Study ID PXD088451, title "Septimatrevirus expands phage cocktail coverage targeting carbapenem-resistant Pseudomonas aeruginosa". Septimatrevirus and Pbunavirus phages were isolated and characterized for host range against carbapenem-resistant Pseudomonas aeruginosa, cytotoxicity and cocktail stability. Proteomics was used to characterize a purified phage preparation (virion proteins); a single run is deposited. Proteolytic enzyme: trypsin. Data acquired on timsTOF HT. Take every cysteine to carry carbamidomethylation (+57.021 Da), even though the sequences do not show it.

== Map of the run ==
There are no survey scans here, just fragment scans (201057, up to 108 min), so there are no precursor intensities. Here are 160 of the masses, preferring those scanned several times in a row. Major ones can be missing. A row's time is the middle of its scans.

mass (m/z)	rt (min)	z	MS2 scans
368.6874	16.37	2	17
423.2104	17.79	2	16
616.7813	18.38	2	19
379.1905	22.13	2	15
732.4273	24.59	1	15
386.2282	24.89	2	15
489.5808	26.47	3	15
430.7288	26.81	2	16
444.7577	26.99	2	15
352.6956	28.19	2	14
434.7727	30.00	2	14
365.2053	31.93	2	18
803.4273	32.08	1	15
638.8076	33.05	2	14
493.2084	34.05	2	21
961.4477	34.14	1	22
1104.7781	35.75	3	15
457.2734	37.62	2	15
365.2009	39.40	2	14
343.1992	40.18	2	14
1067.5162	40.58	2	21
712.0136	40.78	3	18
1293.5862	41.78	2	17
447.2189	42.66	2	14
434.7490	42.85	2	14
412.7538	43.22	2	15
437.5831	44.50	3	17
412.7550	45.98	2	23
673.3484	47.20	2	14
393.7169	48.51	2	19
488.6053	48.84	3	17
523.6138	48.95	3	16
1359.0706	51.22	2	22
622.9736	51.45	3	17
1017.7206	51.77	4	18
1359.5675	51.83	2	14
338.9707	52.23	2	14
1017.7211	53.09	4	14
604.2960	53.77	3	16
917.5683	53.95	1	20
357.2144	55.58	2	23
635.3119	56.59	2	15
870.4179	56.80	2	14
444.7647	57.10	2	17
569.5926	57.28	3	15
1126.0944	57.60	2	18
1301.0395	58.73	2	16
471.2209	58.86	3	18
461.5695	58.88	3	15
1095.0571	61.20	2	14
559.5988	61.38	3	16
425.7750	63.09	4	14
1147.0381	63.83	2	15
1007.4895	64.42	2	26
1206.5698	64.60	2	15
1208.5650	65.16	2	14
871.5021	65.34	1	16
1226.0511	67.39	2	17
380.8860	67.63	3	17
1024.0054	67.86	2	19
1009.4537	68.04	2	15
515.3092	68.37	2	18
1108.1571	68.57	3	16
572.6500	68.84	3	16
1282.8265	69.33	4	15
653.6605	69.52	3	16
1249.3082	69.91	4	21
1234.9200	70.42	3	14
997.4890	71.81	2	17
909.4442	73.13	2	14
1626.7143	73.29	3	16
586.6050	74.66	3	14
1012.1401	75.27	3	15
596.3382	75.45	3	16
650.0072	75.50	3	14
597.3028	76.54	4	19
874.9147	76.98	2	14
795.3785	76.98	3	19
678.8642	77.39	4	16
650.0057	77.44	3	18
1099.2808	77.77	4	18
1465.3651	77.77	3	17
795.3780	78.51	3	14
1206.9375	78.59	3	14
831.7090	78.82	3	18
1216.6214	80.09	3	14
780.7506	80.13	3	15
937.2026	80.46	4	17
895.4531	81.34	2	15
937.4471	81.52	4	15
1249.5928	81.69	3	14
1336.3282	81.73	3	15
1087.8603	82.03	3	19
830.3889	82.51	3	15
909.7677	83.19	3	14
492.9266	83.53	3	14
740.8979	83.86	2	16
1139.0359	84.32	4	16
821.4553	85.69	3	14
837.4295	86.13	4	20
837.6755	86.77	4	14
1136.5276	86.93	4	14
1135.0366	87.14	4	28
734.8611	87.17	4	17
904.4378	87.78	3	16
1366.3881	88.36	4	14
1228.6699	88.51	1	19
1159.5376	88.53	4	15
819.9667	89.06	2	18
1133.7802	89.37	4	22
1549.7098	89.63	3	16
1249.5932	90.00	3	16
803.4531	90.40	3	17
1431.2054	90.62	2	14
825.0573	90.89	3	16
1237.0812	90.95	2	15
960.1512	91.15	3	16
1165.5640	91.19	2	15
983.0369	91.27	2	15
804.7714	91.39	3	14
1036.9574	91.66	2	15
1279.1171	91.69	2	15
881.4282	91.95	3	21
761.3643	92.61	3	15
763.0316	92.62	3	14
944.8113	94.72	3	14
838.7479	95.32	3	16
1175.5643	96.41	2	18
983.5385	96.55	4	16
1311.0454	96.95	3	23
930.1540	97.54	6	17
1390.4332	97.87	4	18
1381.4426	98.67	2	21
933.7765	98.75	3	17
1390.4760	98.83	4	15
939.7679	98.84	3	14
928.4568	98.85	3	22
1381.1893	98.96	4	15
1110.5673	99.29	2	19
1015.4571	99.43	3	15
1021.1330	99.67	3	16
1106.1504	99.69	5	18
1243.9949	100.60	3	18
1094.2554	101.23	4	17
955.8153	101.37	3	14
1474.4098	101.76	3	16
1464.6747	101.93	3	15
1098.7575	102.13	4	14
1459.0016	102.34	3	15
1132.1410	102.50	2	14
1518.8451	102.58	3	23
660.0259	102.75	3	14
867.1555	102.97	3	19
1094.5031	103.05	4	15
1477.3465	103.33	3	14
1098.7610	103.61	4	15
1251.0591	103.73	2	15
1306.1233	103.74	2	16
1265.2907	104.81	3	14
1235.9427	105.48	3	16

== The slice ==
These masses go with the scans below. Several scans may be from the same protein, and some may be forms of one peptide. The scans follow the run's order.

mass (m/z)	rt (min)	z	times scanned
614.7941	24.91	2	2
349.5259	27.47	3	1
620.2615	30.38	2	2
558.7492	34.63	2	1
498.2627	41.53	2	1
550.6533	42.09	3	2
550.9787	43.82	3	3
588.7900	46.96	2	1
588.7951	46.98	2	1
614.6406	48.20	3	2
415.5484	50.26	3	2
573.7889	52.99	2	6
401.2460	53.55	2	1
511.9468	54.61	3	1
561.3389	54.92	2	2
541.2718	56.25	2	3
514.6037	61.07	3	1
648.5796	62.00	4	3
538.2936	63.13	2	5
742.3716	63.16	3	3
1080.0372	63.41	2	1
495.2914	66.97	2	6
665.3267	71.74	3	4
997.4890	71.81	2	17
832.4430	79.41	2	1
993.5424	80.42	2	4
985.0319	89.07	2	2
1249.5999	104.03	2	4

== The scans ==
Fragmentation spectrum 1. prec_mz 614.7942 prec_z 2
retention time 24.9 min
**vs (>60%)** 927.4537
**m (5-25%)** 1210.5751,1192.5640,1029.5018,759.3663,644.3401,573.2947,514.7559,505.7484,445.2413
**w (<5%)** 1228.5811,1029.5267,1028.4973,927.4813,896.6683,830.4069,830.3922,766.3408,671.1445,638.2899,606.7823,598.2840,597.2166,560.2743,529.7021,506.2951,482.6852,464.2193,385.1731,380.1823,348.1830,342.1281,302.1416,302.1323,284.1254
Assignments:
348.1830 y(4)
445.2413 y(5)
573.2947 y(7)
644.3401 y(8)
759.3663 y(9)
380.1823 y(9)++
830.4069 y(10)
927.4537 y(11)
1028.4973 y(12)
514.7559 y(12)++
302.1323 b(3)
505.7484 y(12)-H2O++
284.1254 b(3)-H2O
638.2899 b(7)-H2O
766.3408 b(9)-H2O
1228.5811 precursor
385.1731 internal TPAD
Sequence: EATPADAGAPSGGK, probability 99%

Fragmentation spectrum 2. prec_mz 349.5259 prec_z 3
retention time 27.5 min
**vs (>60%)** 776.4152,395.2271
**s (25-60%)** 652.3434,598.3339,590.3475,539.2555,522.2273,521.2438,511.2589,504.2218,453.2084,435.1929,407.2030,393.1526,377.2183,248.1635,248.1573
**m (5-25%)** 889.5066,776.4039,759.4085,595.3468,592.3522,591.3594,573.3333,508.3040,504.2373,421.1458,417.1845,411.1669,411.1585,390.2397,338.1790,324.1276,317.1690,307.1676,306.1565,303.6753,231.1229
Assignments:
248.1635 y(2)
395.2271 y(3)
508.3040 y(4)
595.3468 y(5)
539.2555 b(5)
652.3434 b(6)
377.2183 y(3)-H2O
306.1565 b(3)-NH3
435.1929 b(4)-NH3
521.2438 b(5)-H2O
522.2273 b(5)-NH3
511.2589 a(5)
324.1276 internal HGE
Sequence: KHGESIFTK, probability 50%

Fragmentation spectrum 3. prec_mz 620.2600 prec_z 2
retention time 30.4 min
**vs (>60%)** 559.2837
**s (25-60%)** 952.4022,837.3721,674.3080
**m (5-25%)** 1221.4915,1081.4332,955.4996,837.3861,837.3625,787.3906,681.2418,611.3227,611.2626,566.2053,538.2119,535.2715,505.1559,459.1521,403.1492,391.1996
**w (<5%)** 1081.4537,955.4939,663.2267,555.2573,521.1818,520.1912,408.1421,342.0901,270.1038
Assignments:
391.1996 y(3)
559.2837 y(5)
674.3080 y(6)
837.3721 y(7)
952.4022 y(8)
1081.4332 y(9)
403.1492 b(4)
566.2053 b(5)
681.2418 b(6)
270.1038 b(3)-H2O
663.2267 b(6)-H2O
538.2119 a(5)
611.2626 precursor-H2O++
408.1421 internal EDY
Sequence: ASEDYDPATDR, probability 99%

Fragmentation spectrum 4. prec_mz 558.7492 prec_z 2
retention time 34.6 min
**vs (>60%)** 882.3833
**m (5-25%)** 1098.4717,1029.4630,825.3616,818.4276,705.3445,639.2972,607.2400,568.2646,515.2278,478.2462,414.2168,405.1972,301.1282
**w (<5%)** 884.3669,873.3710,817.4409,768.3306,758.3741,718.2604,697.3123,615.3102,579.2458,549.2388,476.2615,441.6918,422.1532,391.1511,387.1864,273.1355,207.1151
Assignments:
405.1972 y(3)
568.2646 y(4)
639.2972 y(5)
768.3306 y(6)
825.3616 y(7)
882.3833 y(8)
441.6918 y(8)++
1029.4630 y(9)
515.2278 y(9)++
549.2388 b(6)
387.1864 y(3)-H2O
207.1151 a(2)
422.1532 internal YEE
Sequence: SFGGEAYEEK, probability 99%

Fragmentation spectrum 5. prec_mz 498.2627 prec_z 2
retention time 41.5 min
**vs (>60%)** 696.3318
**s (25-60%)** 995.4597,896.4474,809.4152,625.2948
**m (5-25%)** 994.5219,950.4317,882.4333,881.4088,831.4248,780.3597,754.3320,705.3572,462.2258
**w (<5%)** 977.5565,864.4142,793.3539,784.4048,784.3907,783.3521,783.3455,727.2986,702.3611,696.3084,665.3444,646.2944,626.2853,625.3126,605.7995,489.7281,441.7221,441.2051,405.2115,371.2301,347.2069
Assignments:
347.2069 y(3)
625.2948 y(5)
696.3318 y(6)
809.4152 y(7)
405.2115 y(7)++
896.4474 y(8)
371.2301 b(4)
Sequence: VSIAYDATR, probability 99%

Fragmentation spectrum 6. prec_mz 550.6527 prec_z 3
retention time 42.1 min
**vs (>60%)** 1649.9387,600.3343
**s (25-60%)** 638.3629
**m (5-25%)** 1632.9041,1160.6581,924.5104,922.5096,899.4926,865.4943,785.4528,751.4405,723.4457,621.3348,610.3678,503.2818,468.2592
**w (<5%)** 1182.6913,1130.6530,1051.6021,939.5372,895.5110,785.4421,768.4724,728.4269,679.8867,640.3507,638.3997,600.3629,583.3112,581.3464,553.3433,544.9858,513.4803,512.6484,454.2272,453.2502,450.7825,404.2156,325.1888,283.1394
Assignments:
404.2156 y(3)
503.2818 y(4)
600.3343 y(5)
728.4269 y(6)
785.4528 y(7)
899.4926 y(8)
1182.6913 y(11)
468.2592 b(4)
581.3464 b(5)
638.3629 b(6)
751.4405 b(7)
865.4943 b(8)
922.5096 b(9)
583.3112 y(5)-NH3
1051.6021 y(10)-H2O
621.3348 b(6)-NH3
453.2502 b(9)-NH3++
1130.6530 b(11)-NH3
553.3433 a(5)
610.3678 a(6)
1649.9387 precursor
325.1888 internal PVQ
454.2272 internal PVQE
Sequence: DRPVLGLNGKPVQEK, probability 99%

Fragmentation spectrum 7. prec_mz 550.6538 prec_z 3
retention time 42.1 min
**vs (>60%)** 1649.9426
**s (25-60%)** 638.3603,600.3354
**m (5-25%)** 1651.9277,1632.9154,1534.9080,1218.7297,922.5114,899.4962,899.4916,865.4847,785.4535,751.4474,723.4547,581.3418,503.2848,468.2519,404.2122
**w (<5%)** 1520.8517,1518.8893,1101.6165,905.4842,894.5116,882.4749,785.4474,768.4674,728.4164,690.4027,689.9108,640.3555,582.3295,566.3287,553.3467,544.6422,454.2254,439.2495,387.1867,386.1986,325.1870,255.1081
Same precursor as scan 6 and at about the same time. Shared peaks include that scan's b(7), b(8), b(9), y(3), y(4), y(5), y(7) and y(8).
Assignments:
404.2122 y(3)
503.2848 y(4)
600.3354 y(5)
785.4535 y(7)
899.4962 y(8)
689.9108 y(13)++
1534.9080 y(14)
468.2519 b(4)
581.3418 b(5)
638.3603 b(6)
751.4474 b(7)
865.4847 b(8)
922.5114 b(9)
386.1986 y(3)-H2O
387.1867 y(3)-NH3
582.3295 y(5)-H2O
882.4749 y(8)-NH3
255.1081 b(2)-NH3
905.4842 b(9)-NH3
553.3467 a(5)
723.4547 a(7)
894.5116 a(9)
544.6422 precursor-H2O+++
1649.9426 precursor
325.1870 internal PVQ
Sequence: DRPVLGLNGKPVQEK, probability 99%

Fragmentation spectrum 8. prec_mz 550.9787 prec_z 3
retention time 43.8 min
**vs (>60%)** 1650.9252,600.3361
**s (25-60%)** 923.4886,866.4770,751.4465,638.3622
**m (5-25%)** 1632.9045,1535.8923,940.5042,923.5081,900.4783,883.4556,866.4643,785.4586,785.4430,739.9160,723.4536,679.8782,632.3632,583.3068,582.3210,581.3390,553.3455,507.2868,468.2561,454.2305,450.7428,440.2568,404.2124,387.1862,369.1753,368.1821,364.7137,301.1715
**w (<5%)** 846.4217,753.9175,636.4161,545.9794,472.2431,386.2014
Against scan 7, the neutral mass is about 0.97 Da heavier. Shared peaks include that scan's b(4), b(5), b(6), b(7), y(3), y(5) and y(7). Shifted by that mass: that scan's b(8) to 866.4770, b(9) to 923.4886, y(8) to 900.4783, y(14) to 1535.8923.
Assignments:
404.2124 y(3)
600.3361 y(5)
364.7137 y(6)++
785.4586 y(7)
900.4783 y(8)
450.7428 y(8)++
507.2868 y(9)++
1535.8923 y(14)
468.2561 b(4)
581.3390 b(5)
638.3622 b(6)
751.4465 b(7)
866.4770 b(8)
923.4886 b(9)
386.2014 y(3)-H2O
387.1862 y(3)-NH3
582.3210 y(5)-H2O
583.3068 y(5)-NH3
883.4556 y(8)-NH3
679.8782 b(13)-NH3++
553.3455 a(5)
723.4536 a(7)
1650.9252 precursor
454.2305 internal PVQE
Sequence: DRPVLGLN(deam)GKPVQEK, probability 99%

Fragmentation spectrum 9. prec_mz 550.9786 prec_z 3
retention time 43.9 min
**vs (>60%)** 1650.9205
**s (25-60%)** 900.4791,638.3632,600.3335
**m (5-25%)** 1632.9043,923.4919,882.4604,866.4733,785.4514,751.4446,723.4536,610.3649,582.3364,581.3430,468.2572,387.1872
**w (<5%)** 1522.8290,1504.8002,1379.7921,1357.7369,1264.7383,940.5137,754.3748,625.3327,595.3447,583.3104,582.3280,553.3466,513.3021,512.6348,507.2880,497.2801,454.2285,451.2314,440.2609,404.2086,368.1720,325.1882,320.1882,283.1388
The same precursor as scan 8 and at about the same time. Shared peaks include scan 8's b(7), b(8), b(9), y(3), y(5), y(7), y(8) and y(9)++.
Assignments:
404.2086 y(3)
600.3335 y(5)
785.4514 y(7)
900.4791 y(8)
507.2880 y(9)++
1379.7921 y(13)
512.6348 y(14)+++
468.2572 b(4)
581.3430 b(5)
638.3632 b(6)
751.4446 b(7)
866.4733 b(8)
923.4919 b(9)
1504.8002 b(14)
387.1872 y(3)-NH3
582.3280 y(5)-H2O
583.3104 y(5)-NH3
882.4604 y(8)-H2O
1264.7383 y(12)-H2O
451.2314 b(4)-NH3
440.2609 a(4)
553.3466 a(5)
610.3649 a(6)
723.4536 a(7)
1650.9205 precursor
325.1882 internal PVQ
454.2285 internal PVQE
595.3447 internal PVLGLN(deam)
Sequence: DRPVLGLN(deam)GKPVQEK, probability 99%

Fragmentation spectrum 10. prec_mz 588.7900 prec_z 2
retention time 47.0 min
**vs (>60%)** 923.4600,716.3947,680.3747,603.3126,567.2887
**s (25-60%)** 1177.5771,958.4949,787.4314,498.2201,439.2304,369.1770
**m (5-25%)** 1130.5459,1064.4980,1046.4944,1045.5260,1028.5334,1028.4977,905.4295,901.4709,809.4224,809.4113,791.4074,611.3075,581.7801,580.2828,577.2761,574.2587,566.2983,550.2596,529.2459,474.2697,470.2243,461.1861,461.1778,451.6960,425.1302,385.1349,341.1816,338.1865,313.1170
Assignments:
474.2697 y(4)
603.3126 y(5)
716.3947 y(6)
787.4314 y(7)
901.4709 y(8)
958.4949 y(9)
1045.5260 y(10)
461.1778 b(5)
574.2587 b(6)
1028.4977 y(10)-NH3
580.2828 precursor-NH3++
Sequence: MSGNAIELDAR, probability 99%

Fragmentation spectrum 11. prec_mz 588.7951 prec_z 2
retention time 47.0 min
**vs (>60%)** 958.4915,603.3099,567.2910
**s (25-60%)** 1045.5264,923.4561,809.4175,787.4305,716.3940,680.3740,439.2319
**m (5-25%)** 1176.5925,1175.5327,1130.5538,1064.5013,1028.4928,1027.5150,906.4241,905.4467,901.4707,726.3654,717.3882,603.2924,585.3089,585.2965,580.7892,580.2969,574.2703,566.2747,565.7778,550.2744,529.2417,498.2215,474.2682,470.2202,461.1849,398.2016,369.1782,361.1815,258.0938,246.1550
Same precursor as scan 10 and at about the same time. Recurring here: scan 10's b(6), y(4), y(5), y(6), y(7), y(8), y(9) and y(10).
Assignments:
246.1550 y(2)
361.1815 y(3)
474.2682 y(4)
603.3099 y(5)
716.3940 y(6)
787.4305 y(7)
901.4707 y(8)
958.4915 y(9)
1045.5264 y(10)
461.1849 b(5)
574.2703 b(6)
585.2965 y(5)-H2O
1027.5150 y(10)-H2O
1028.4928 y(10)-NH3
258.0938 b(3)-H2O
Sequence: MSGNAIELDAR, probability 90%

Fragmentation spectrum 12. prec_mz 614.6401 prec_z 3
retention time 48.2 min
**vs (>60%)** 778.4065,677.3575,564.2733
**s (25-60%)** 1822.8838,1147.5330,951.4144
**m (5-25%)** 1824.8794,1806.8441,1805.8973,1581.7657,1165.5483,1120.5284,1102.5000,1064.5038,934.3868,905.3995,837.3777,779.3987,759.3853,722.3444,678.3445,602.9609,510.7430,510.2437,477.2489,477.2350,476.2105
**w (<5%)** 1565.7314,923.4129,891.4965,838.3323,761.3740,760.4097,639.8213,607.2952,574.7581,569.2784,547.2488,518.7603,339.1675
Assignments:
477.2350 y(4)
564.2733 y(5)
677.3575 y(6)
778.4065 y(7)
891.4965 y(8)
722.3444 b(6)
837.3777 b(7)
951.4144 b(8)
476.2105 b(8)++
1064.5038 b(9)
1165.5483 b(10)
639.8213 b(11)++
547.2488 y(5)-NH3
761.3740 y(7)-NH3
1581.7657 y(14)-H2O
934.3868 b(8)-NH3
1147.5330 b(10)-H2O
574.7581 b(10)-NH3++
Sequence: IEHDLNDNLTLSNSTR, probability 90%

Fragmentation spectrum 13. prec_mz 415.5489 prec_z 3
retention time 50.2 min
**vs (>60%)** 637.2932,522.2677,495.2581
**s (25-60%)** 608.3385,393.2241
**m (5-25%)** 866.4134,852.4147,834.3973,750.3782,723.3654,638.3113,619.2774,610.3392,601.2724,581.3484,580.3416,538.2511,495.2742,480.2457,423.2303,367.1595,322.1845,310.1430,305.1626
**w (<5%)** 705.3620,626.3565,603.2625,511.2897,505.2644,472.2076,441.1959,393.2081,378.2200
Assignments:
322.1845 y(2)
393.2241 y(3)
522.2677 y(4)
637.2932 y(5)
750.3782 y(6)
495.2581 b(5)
608.3385 b(6)
723.3654 b(7)
852.4147 b(8)
305.1626 y(2)-NH3
619.2774 y(5)-H2O
310.1430 y(5)-H2O++
705.3620 b(7)-H2O
834.3973 b(8)-H2O
580.3416 a(6)
367.1595 internal GPPD
441.1959 internal PDLD
538.2511 internal PPDLD
Sequence: KGPPDLDEAFR, probability 99%

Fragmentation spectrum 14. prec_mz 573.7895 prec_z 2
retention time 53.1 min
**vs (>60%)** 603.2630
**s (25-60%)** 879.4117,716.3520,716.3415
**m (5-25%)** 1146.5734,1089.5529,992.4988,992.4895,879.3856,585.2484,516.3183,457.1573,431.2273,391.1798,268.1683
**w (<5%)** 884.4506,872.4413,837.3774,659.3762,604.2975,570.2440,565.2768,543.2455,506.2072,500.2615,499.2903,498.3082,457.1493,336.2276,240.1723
Assignments:
391.1798 y(3)
506.2072 y(4)
603.2630 y(5)
716.3415 y(6)
879.4117 y(7)
992.4895 y(8)
1089.5529 y(9)
268.1683 b(3)
431.2273 b(4)
585.2484 y(5)-H2O
240.1723 a(3)
565.2768 precursor-NH3++
457.1573 internal PDDE
Sequence: GPLYLPDDEK, probability 99%

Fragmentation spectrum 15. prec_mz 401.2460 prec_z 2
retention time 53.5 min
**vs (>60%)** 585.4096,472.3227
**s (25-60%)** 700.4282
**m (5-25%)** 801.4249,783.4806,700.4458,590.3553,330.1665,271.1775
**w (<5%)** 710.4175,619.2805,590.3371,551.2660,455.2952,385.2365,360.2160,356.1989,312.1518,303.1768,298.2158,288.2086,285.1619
Assignments:
288.2086 y(2)
472.3227 y(4)
585.4096 y(5)
700.4282 y(6)
330.1665 b(3)
271.1775 y(2)-NH3
455.2952 y(4)-NH3
312.1518 b(3)-H2O
298.2158 internal IAI
Sequence: TDIAILR, probability 80%

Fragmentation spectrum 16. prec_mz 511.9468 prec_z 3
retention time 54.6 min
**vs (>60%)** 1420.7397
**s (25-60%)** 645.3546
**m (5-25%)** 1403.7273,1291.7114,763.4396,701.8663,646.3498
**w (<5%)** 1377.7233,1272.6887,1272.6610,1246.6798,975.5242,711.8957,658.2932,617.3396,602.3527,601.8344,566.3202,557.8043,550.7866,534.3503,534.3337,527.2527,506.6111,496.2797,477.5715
Assignments:
534.3337 y(4)
763.4396 y(6)
975.5242 y(8)
566.3202 y(9)++
601.8344 y(10)++
645.3546 y(11)++
1420.7397 y(12)
557.8043 y(9)-NH3++
1272.6610 y(11)-NH3
1403.7273 y(12)-NH3
701.8663 y(12)-H2O++
Sequence: IMSARPDTQVFIR, probability 99%

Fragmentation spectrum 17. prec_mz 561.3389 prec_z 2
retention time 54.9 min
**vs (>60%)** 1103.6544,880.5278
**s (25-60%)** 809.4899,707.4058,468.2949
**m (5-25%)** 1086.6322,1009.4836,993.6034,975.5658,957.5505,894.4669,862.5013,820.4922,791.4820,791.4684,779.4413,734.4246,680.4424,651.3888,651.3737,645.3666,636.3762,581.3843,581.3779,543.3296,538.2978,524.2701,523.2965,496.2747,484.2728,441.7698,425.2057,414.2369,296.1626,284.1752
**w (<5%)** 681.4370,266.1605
Assignments:
284.1752 y(2)
468.2949 y(4)
581.3779 y(5)
680.4424 y(6)
809.4899 y(7)
880.5278 y(8)
993.6034 y(9)
975.5658 b(9)
266.1605 y(2)-H2O
791.4820 y(7)-H2O
296.1626 b(3)-NH3
425.2057 b(4)-NH3
524.2701 b(5)-NH3
636.3762 b(6)-H2O
707.4058 b(7)-H2O
820.4922 b(8)-H2O
957.5505 b(9)-H2O
Sequence: QLAEVLALHK, probability 99%
Probably co-isolated: LDDAGLYLSR, 2+, precursor 561.80. Ions: y(4) 538.2978, y(5) 651.3888, y(7) 779.4413, y(8) 894.4669

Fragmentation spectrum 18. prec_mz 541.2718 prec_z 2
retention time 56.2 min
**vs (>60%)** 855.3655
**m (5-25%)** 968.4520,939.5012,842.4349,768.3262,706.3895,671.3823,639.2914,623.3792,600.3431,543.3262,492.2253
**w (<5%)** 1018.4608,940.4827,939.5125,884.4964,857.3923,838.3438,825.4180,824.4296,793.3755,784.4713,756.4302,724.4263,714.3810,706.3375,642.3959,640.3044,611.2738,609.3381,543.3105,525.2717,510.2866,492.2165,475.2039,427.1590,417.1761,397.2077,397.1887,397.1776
Assignments:
492.2253 y(4)
639.2914 y(5)
768.3262 y(6)
855.3655 y(7)
968.4520 y(8)
475.2039 y(4)-NH3
838.3438 y(7)-NH3
Sequence: LISEFGEMR, probability 95%

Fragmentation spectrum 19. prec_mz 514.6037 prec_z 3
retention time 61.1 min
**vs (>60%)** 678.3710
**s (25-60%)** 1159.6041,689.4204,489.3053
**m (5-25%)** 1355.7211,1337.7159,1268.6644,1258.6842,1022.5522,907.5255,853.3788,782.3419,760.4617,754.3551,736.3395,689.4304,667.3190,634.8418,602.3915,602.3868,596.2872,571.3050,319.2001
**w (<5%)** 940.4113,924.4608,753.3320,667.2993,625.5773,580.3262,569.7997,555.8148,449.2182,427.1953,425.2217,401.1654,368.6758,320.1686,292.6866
Assignments:
319.2001 y(3)
489.3053 y(5)
602.3868 y(6)
689.4204 y(7)
760.4617 y(8)
907.5255 y(9)
1022.5522 y(10)
1159.6041 y(11)
1258.6842 y(12)
1355.7211 y(13)
678.3710 y(13)++
782.3419 b(7)
853.3788 b(8)
427.1953 b(8)++
940.4113 b(9)
292.6866 y(6)-H2O++
571.3050 y(11)-H2O++
1337.7159 y(13)-H2O
754.3551 a(7)
449.2182 internal PVHD
596.2872 internal PVHDF
667.3190 internal PVHDFA
Sequence: GEPVHDFASLGLTAK, probability 99%

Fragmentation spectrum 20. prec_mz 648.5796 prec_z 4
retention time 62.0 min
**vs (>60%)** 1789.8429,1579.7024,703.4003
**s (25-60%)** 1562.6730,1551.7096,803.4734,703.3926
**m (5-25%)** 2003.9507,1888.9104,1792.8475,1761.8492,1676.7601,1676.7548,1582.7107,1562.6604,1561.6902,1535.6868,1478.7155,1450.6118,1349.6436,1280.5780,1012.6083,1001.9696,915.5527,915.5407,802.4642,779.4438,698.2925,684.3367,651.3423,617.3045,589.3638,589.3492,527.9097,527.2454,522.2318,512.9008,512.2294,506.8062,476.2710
Assignments:
476.2710 y(4)
589.3492 y(5)
703.4003 y(6)
1001.9696 b(18)++
Sequence: (fo)-YRSASGM(ox)APILAMFNYANLDTLK, probability 20% / (fo)-YRSASGMAPILAM(ox)FNYANLDTLK, probability 5%

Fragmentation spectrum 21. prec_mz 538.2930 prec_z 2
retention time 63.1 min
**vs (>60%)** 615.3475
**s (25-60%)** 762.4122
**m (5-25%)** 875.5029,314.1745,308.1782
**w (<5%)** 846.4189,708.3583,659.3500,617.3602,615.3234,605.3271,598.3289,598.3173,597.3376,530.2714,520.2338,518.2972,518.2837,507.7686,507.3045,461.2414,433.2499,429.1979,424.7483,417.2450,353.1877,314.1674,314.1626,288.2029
Assignments:
288.2029 y(2)
417.2450 y(3)
518.2972 y(4)
615.3475 y(5)
308.1782 y(5)++
762.4122 y(6)
875.5029 y(7)
314.1745 b(3)
461.2414 b(4)
659.3500 b(6)
597.3376 y(5)-H2O
598.3173 y(5)-NH3
433.2499 a(4)
Sequence: AELFPTEIR, probability 99%

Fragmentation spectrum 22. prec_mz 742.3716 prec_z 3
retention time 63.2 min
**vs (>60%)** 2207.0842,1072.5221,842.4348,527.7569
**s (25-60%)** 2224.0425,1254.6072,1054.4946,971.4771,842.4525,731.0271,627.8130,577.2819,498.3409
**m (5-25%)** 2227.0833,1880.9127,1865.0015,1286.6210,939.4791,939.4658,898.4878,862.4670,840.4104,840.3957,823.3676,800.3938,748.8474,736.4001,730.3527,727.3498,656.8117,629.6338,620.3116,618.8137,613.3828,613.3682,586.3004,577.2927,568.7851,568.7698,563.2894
Assignments:
498.3409 y(4)
613.3682 y(5)
842.4348 y(7)
971.4771 y(8)
1072.5221 y(9)
586.3004 y(10)++
1286.6210 y(11)
840.3957 b(7)
939.4658 b(8)
1054.4946 b(9)
527.7569 b(9)++
577.2819 b(10)++
1254.6072 b(11)
627.8130 b(11)++
577.2927 y(10)-H2O++
823.3676 b(7)-NH3
568.7698 b(10)-NH3++
Sequence: LFHEAQNVDVTEDNDPLLR, probability 90%

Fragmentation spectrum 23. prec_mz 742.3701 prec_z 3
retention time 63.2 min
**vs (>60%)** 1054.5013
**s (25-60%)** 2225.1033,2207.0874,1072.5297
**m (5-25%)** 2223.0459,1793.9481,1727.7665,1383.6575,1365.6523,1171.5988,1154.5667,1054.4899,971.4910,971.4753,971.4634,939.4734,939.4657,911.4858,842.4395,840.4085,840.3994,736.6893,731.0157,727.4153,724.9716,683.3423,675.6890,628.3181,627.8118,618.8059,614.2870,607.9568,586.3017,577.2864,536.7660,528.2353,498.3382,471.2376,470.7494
The same precursor as scan 22 and at about the same time. Shared peaks include that scan's b(9), b(10)++, b(11)++, y(4), y(7), y(8), y(9) and y(10)++.
Assignments:
498.3382 y(4)
727.4153 y(6)
842.4395 y(7)
971.4753 y(8)
1072.5297 y(9)
536.7660 y(9)++
1171.5988 y(10)
586.3017 y(10)++
840.3994 b(7)
939.4657 b(8)
1054.4899 b(9)
577.2864 b(10)++
627.8118 b(11)++
1383.6575 b(12)
1727.7665 b(15)
1054.5013 y(9)-H2O
1154.5667 y(10)-NH3
618.8059 b(11)-H2O++
1365.6523 b(12)-H2O
736.6893 precursor-NH3+++
628.3181 b(11)++ 13C
Sequence: LFHEAQNVDVTEDNDPLLR, probability 90%

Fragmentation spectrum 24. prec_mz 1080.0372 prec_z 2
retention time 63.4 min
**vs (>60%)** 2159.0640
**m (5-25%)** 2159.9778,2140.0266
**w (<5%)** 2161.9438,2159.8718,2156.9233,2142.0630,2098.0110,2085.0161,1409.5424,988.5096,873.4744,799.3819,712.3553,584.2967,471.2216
Assignments:
873.4744 y(10)
988.5096 y(11)
471.2216 b(5)
584.2967 b(6)
712.3553 b(7)
799.3819 b(8)
Sequence: AGNLDLQSGSLDN(deam)GAGGVLNSAK, probability 85%

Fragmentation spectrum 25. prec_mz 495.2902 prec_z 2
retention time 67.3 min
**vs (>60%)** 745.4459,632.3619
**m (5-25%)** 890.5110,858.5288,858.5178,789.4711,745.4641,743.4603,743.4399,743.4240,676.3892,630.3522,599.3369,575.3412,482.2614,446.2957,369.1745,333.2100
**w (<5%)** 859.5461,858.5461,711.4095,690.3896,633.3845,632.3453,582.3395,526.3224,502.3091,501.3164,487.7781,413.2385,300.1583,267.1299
Assignments:
333.2100 y(3)
446.2957 y(4)
575.3412 y(5)
632.3619 y(6)
745.4459 y(7)
858.5288 y(8)
413.2385 internal LLGE
Sequence: MLLGELSVK, probability 99%

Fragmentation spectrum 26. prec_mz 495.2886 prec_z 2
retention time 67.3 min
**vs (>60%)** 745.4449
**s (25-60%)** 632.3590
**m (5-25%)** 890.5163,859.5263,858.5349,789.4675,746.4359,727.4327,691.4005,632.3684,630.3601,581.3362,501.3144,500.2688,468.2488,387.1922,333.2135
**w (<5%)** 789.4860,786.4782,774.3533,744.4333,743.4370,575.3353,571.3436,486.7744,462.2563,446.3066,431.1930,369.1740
Same precursor as scan 25 and at about the same time. Recurring here: that scan's y(3), y(5), y(6), y(7) and y(8).
Assignments:
333.2135 y(3)
575.3353 y(5)
632.3590 y(6)
745.4449 y(7)
858.5349 y(8)
727.4327 y(7)-H2O
486.7744 precursor-NH3++
Sequence: MLLGELSVK, probability 99%

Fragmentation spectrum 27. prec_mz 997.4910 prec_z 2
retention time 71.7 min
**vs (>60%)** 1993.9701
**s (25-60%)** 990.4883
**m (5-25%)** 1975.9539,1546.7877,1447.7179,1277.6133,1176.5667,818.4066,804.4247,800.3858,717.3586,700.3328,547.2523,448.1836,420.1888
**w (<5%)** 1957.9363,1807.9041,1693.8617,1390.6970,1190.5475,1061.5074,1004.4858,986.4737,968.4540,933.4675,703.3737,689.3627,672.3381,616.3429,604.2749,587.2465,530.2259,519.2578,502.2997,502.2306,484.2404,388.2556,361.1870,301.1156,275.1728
Assignments:
275.1728 y(2)
388.2556 y(3)
502.2997 y(4)
616.3429 y(5)
703.3737 y(6)
804.4247 y(7)
933.4675 y(8)
990.4883 y(9)
1176.5667 y(10)
1277.6133 y(11)
1390.6970 y(12)
1447.7179 y(13)
1546.7877 y(14)
1693.8617 y(15)
1807.9041 y(16)
301.1156 b(3)
448.1836 b(4)
547.2523 b(5)
604.2749 b(6)
717.3586 b(7)
818.4066 b(8)
1004.4858 b(9)
1061.5074 b(10)
1190.5475 b(11)
530.2259 b(5)-NH3
587.2465 b(6)-NH3
700.3328 b(7)-NH3
986.4737 b(9)-H2O
420.1888 a(4)
519.2578 a(5)
689.3627 a(7)
1993.9701 precursor
361.1870 internal NFV
Sequence: ADNFVGLTWGETSNNIQK, probability 99%

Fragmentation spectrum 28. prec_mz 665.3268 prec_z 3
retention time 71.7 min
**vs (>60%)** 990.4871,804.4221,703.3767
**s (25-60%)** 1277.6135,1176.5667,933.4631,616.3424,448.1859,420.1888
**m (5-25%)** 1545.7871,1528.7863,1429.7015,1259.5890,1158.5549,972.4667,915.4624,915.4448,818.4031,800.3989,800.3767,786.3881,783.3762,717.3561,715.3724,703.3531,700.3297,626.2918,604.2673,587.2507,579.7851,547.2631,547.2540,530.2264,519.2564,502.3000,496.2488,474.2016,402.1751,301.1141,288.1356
Same neutral mass as scan 27, at another charge and at about the same time. The peaks in common include scan 27's y(4), y(5), y(6), y(7), y(8), y(9), y(10) and y(11).
Assignments:
502.3000 y(4)
616.3424 y(5)
703.3767 y(6)
804.4221 y(7)
933.4631 y(8)
990.4871 y(9)
1176.5667 y(10)
1277.6135 y(11)
301.1141 b(3)
448.1859 b(4)
547.2540 b(5)
604.2673 b(6)
717.3561 b(7)
818.4031 b(8)
915.4448 y(8)-H2O
972.4667 y(9)-H2O
1158.5549 y(10)-H2O
579.7851 y(10)-H2O++
1259.5890 y(11)-H2O
1429.7015 y(13)-H2O
1528.7863 y(14)-H2O
530.2264 b(5)-NH3
587.2507 b(6)-NH3
700.3297 b(7)-NH3
800.3989 b(8)-H2O
420.1888 a(4)
519.2564 a(5)
288.1356 internal TW
474.2016 internal TWGE
Sequence: ADNFVGLTWGETSNNIQK, probability 99%

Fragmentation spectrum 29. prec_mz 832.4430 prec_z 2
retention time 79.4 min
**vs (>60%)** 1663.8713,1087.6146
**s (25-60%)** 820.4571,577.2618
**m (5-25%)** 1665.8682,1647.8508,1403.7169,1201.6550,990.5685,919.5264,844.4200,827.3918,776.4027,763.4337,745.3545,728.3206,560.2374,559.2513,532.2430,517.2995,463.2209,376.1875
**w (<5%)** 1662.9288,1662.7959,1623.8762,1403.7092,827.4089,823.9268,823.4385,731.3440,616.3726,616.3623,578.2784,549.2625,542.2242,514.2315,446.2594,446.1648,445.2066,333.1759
Assignments:
333.1759 y(3)
446.2594 y(4)
517.2995 y(5)
616.3623 y(6)
763.4337 y(7)
820.4571 y(8)
919.5264 y(9)
990.5685 y(10)
1087.6146 y(11)
1201.6550 y(12)
1403.7169 y(14)
376.1875 b(3)
463.2209 b(4)
577.2618 b(5)
745.3545 b(7)
844.4200 b(8)
445.2066 b(4)-H2O
559.2513 b(5)-H2O
560.2374 b(5)-NH3
728.3206 b(7)-NH3
827.3918 b(8)-NH3
823.4385 precursor-H2O++
823.9268 precursor-NH3++
1663.8713 precursor
Sequence: IFDSNPAVGFVALGEK, probability 99%

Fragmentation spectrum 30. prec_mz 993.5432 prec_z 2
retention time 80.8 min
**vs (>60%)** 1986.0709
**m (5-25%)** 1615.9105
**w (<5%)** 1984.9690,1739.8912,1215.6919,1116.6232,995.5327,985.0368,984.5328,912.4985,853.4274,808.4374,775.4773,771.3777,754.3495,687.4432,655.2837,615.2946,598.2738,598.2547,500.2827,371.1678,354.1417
Assignments:
687.4432 y(6)
1116.6232 y(11)
1215.6919 y(12)
1615.9105 y(16)
371.1678 b(4)
615.2946 b(6)
771.3777 b(8)
354.1417 b(4)-NH3
598.2547 b(6)-NH3
655.2837 b(7)-NH3
754.3495 b(8)-NH3
853.4274 b(9)-NH3
984.5328 precursor-H2O++
985.0368 precursor-NH3++
1986.0709 precursor
Sequence: QGGQPFGVVGGDLSLQTVVK, probability 90%

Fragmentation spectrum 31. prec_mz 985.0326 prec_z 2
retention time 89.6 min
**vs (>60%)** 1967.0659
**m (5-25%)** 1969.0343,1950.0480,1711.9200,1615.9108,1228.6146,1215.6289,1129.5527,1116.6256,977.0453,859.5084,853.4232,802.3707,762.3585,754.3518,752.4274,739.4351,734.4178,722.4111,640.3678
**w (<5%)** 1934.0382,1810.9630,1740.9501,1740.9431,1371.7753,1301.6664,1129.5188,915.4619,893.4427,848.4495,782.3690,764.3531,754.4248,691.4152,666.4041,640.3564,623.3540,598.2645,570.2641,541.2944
Relative to scan 30, this peptide measures about 17.02 Da lighter. Recurring here: that scan's y(11) and y(16). Moved by the same mass: that scan's b(6) to 598.2645, b(8) to 754.3518.
Assignments:
1116.6256 y(11)
1371.7753 y(14)
1615.9108 y(16)
598.2645 b(6)
754.3518 b(8)
853.4232 b(9)
570.2641 a(6)
1969.0343 precursor
Sequence: (pyro)-QGGQPFGVVGGDLSLQTVVK, probability 60%

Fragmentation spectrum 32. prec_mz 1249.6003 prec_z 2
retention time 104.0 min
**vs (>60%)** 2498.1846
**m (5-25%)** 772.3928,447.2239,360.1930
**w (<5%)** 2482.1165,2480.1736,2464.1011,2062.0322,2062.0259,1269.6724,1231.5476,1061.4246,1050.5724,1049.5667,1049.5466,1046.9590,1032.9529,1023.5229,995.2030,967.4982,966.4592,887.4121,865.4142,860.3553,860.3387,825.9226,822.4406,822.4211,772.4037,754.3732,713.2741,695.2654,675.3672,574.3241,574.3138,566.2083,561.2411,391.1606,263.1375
Assignments:
574.3241 y(6)
675.3672 y(7)
822.4406 y(8)
1049.5667 y(11)
2062.0259 y(20)
566.2083 b(5)
713.2741 b(6)
860.3387 b(7)
1061.4246 b(9)
1231.5476 b(11)
695.2654 b(6)-H2O
2498.1846 precursor
Sequence: SDYAEFFNSGIAFGGLFTGAEGLK, probability 90%

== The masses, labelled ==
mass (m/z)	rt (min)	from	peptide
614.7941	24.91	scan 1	EATPADAGAPSGGK
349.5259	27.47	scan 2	KHGESIFTK (uncertain)
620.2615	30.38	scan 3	ASEDYDPATDR
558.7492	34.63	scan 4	SFGGEAYEEK
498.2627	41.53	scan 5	VSIAYDATR
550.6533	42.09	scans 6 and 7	DRPVLGLNGKPVQEK
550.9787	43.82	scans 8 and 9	DRPVLGLN(deam)GKPVQEK
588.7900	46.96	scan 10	MSGNAIELDAR
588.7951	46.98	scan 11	MSGNAIELDAR
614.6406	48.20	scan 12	IEHDLNDNLTLSNSTR
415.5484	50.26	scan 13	KGPPDLDEAFR
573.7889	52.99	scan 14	GPLYLPDDEK
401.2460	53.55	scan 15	TDIAILR (uncertain)
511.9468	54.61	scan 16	IMSARPDTQVFIR
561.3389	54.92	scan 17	QLAEVLALHK
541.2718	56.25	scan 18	LISEFGEMR
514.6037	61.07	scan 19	GEPVHDFASLGLTAK
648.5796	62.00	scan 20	(fo)-YRSASGM(ox)APILAMFNYANLDTLK (only a guess)
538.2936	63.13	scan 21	AELFPTEIR
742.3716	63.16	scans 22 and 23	LFHEAQNVDVTEDNDPLLR
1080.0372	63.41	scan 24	AGNLDLQSGSLDN(deam)GAGGVLNSAK
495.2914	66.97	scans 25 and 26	MLLGELSVK
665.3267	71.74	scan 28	ADNFVGLTWGETSNNIQK
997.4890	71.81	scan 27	ADNFVGLTWGETSNNIQK
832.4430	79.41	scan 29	IFDSNPAVGFVALGEK
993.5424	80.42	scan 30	QGGQPFGVVGGDLSLQTVVK
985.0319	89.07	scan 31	(pyro)-QGGQPFGVVGGDLSLQTVVK (uncertain)
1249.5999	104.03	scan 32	SDYAEFFNSGIAFGGLFTGAEGLK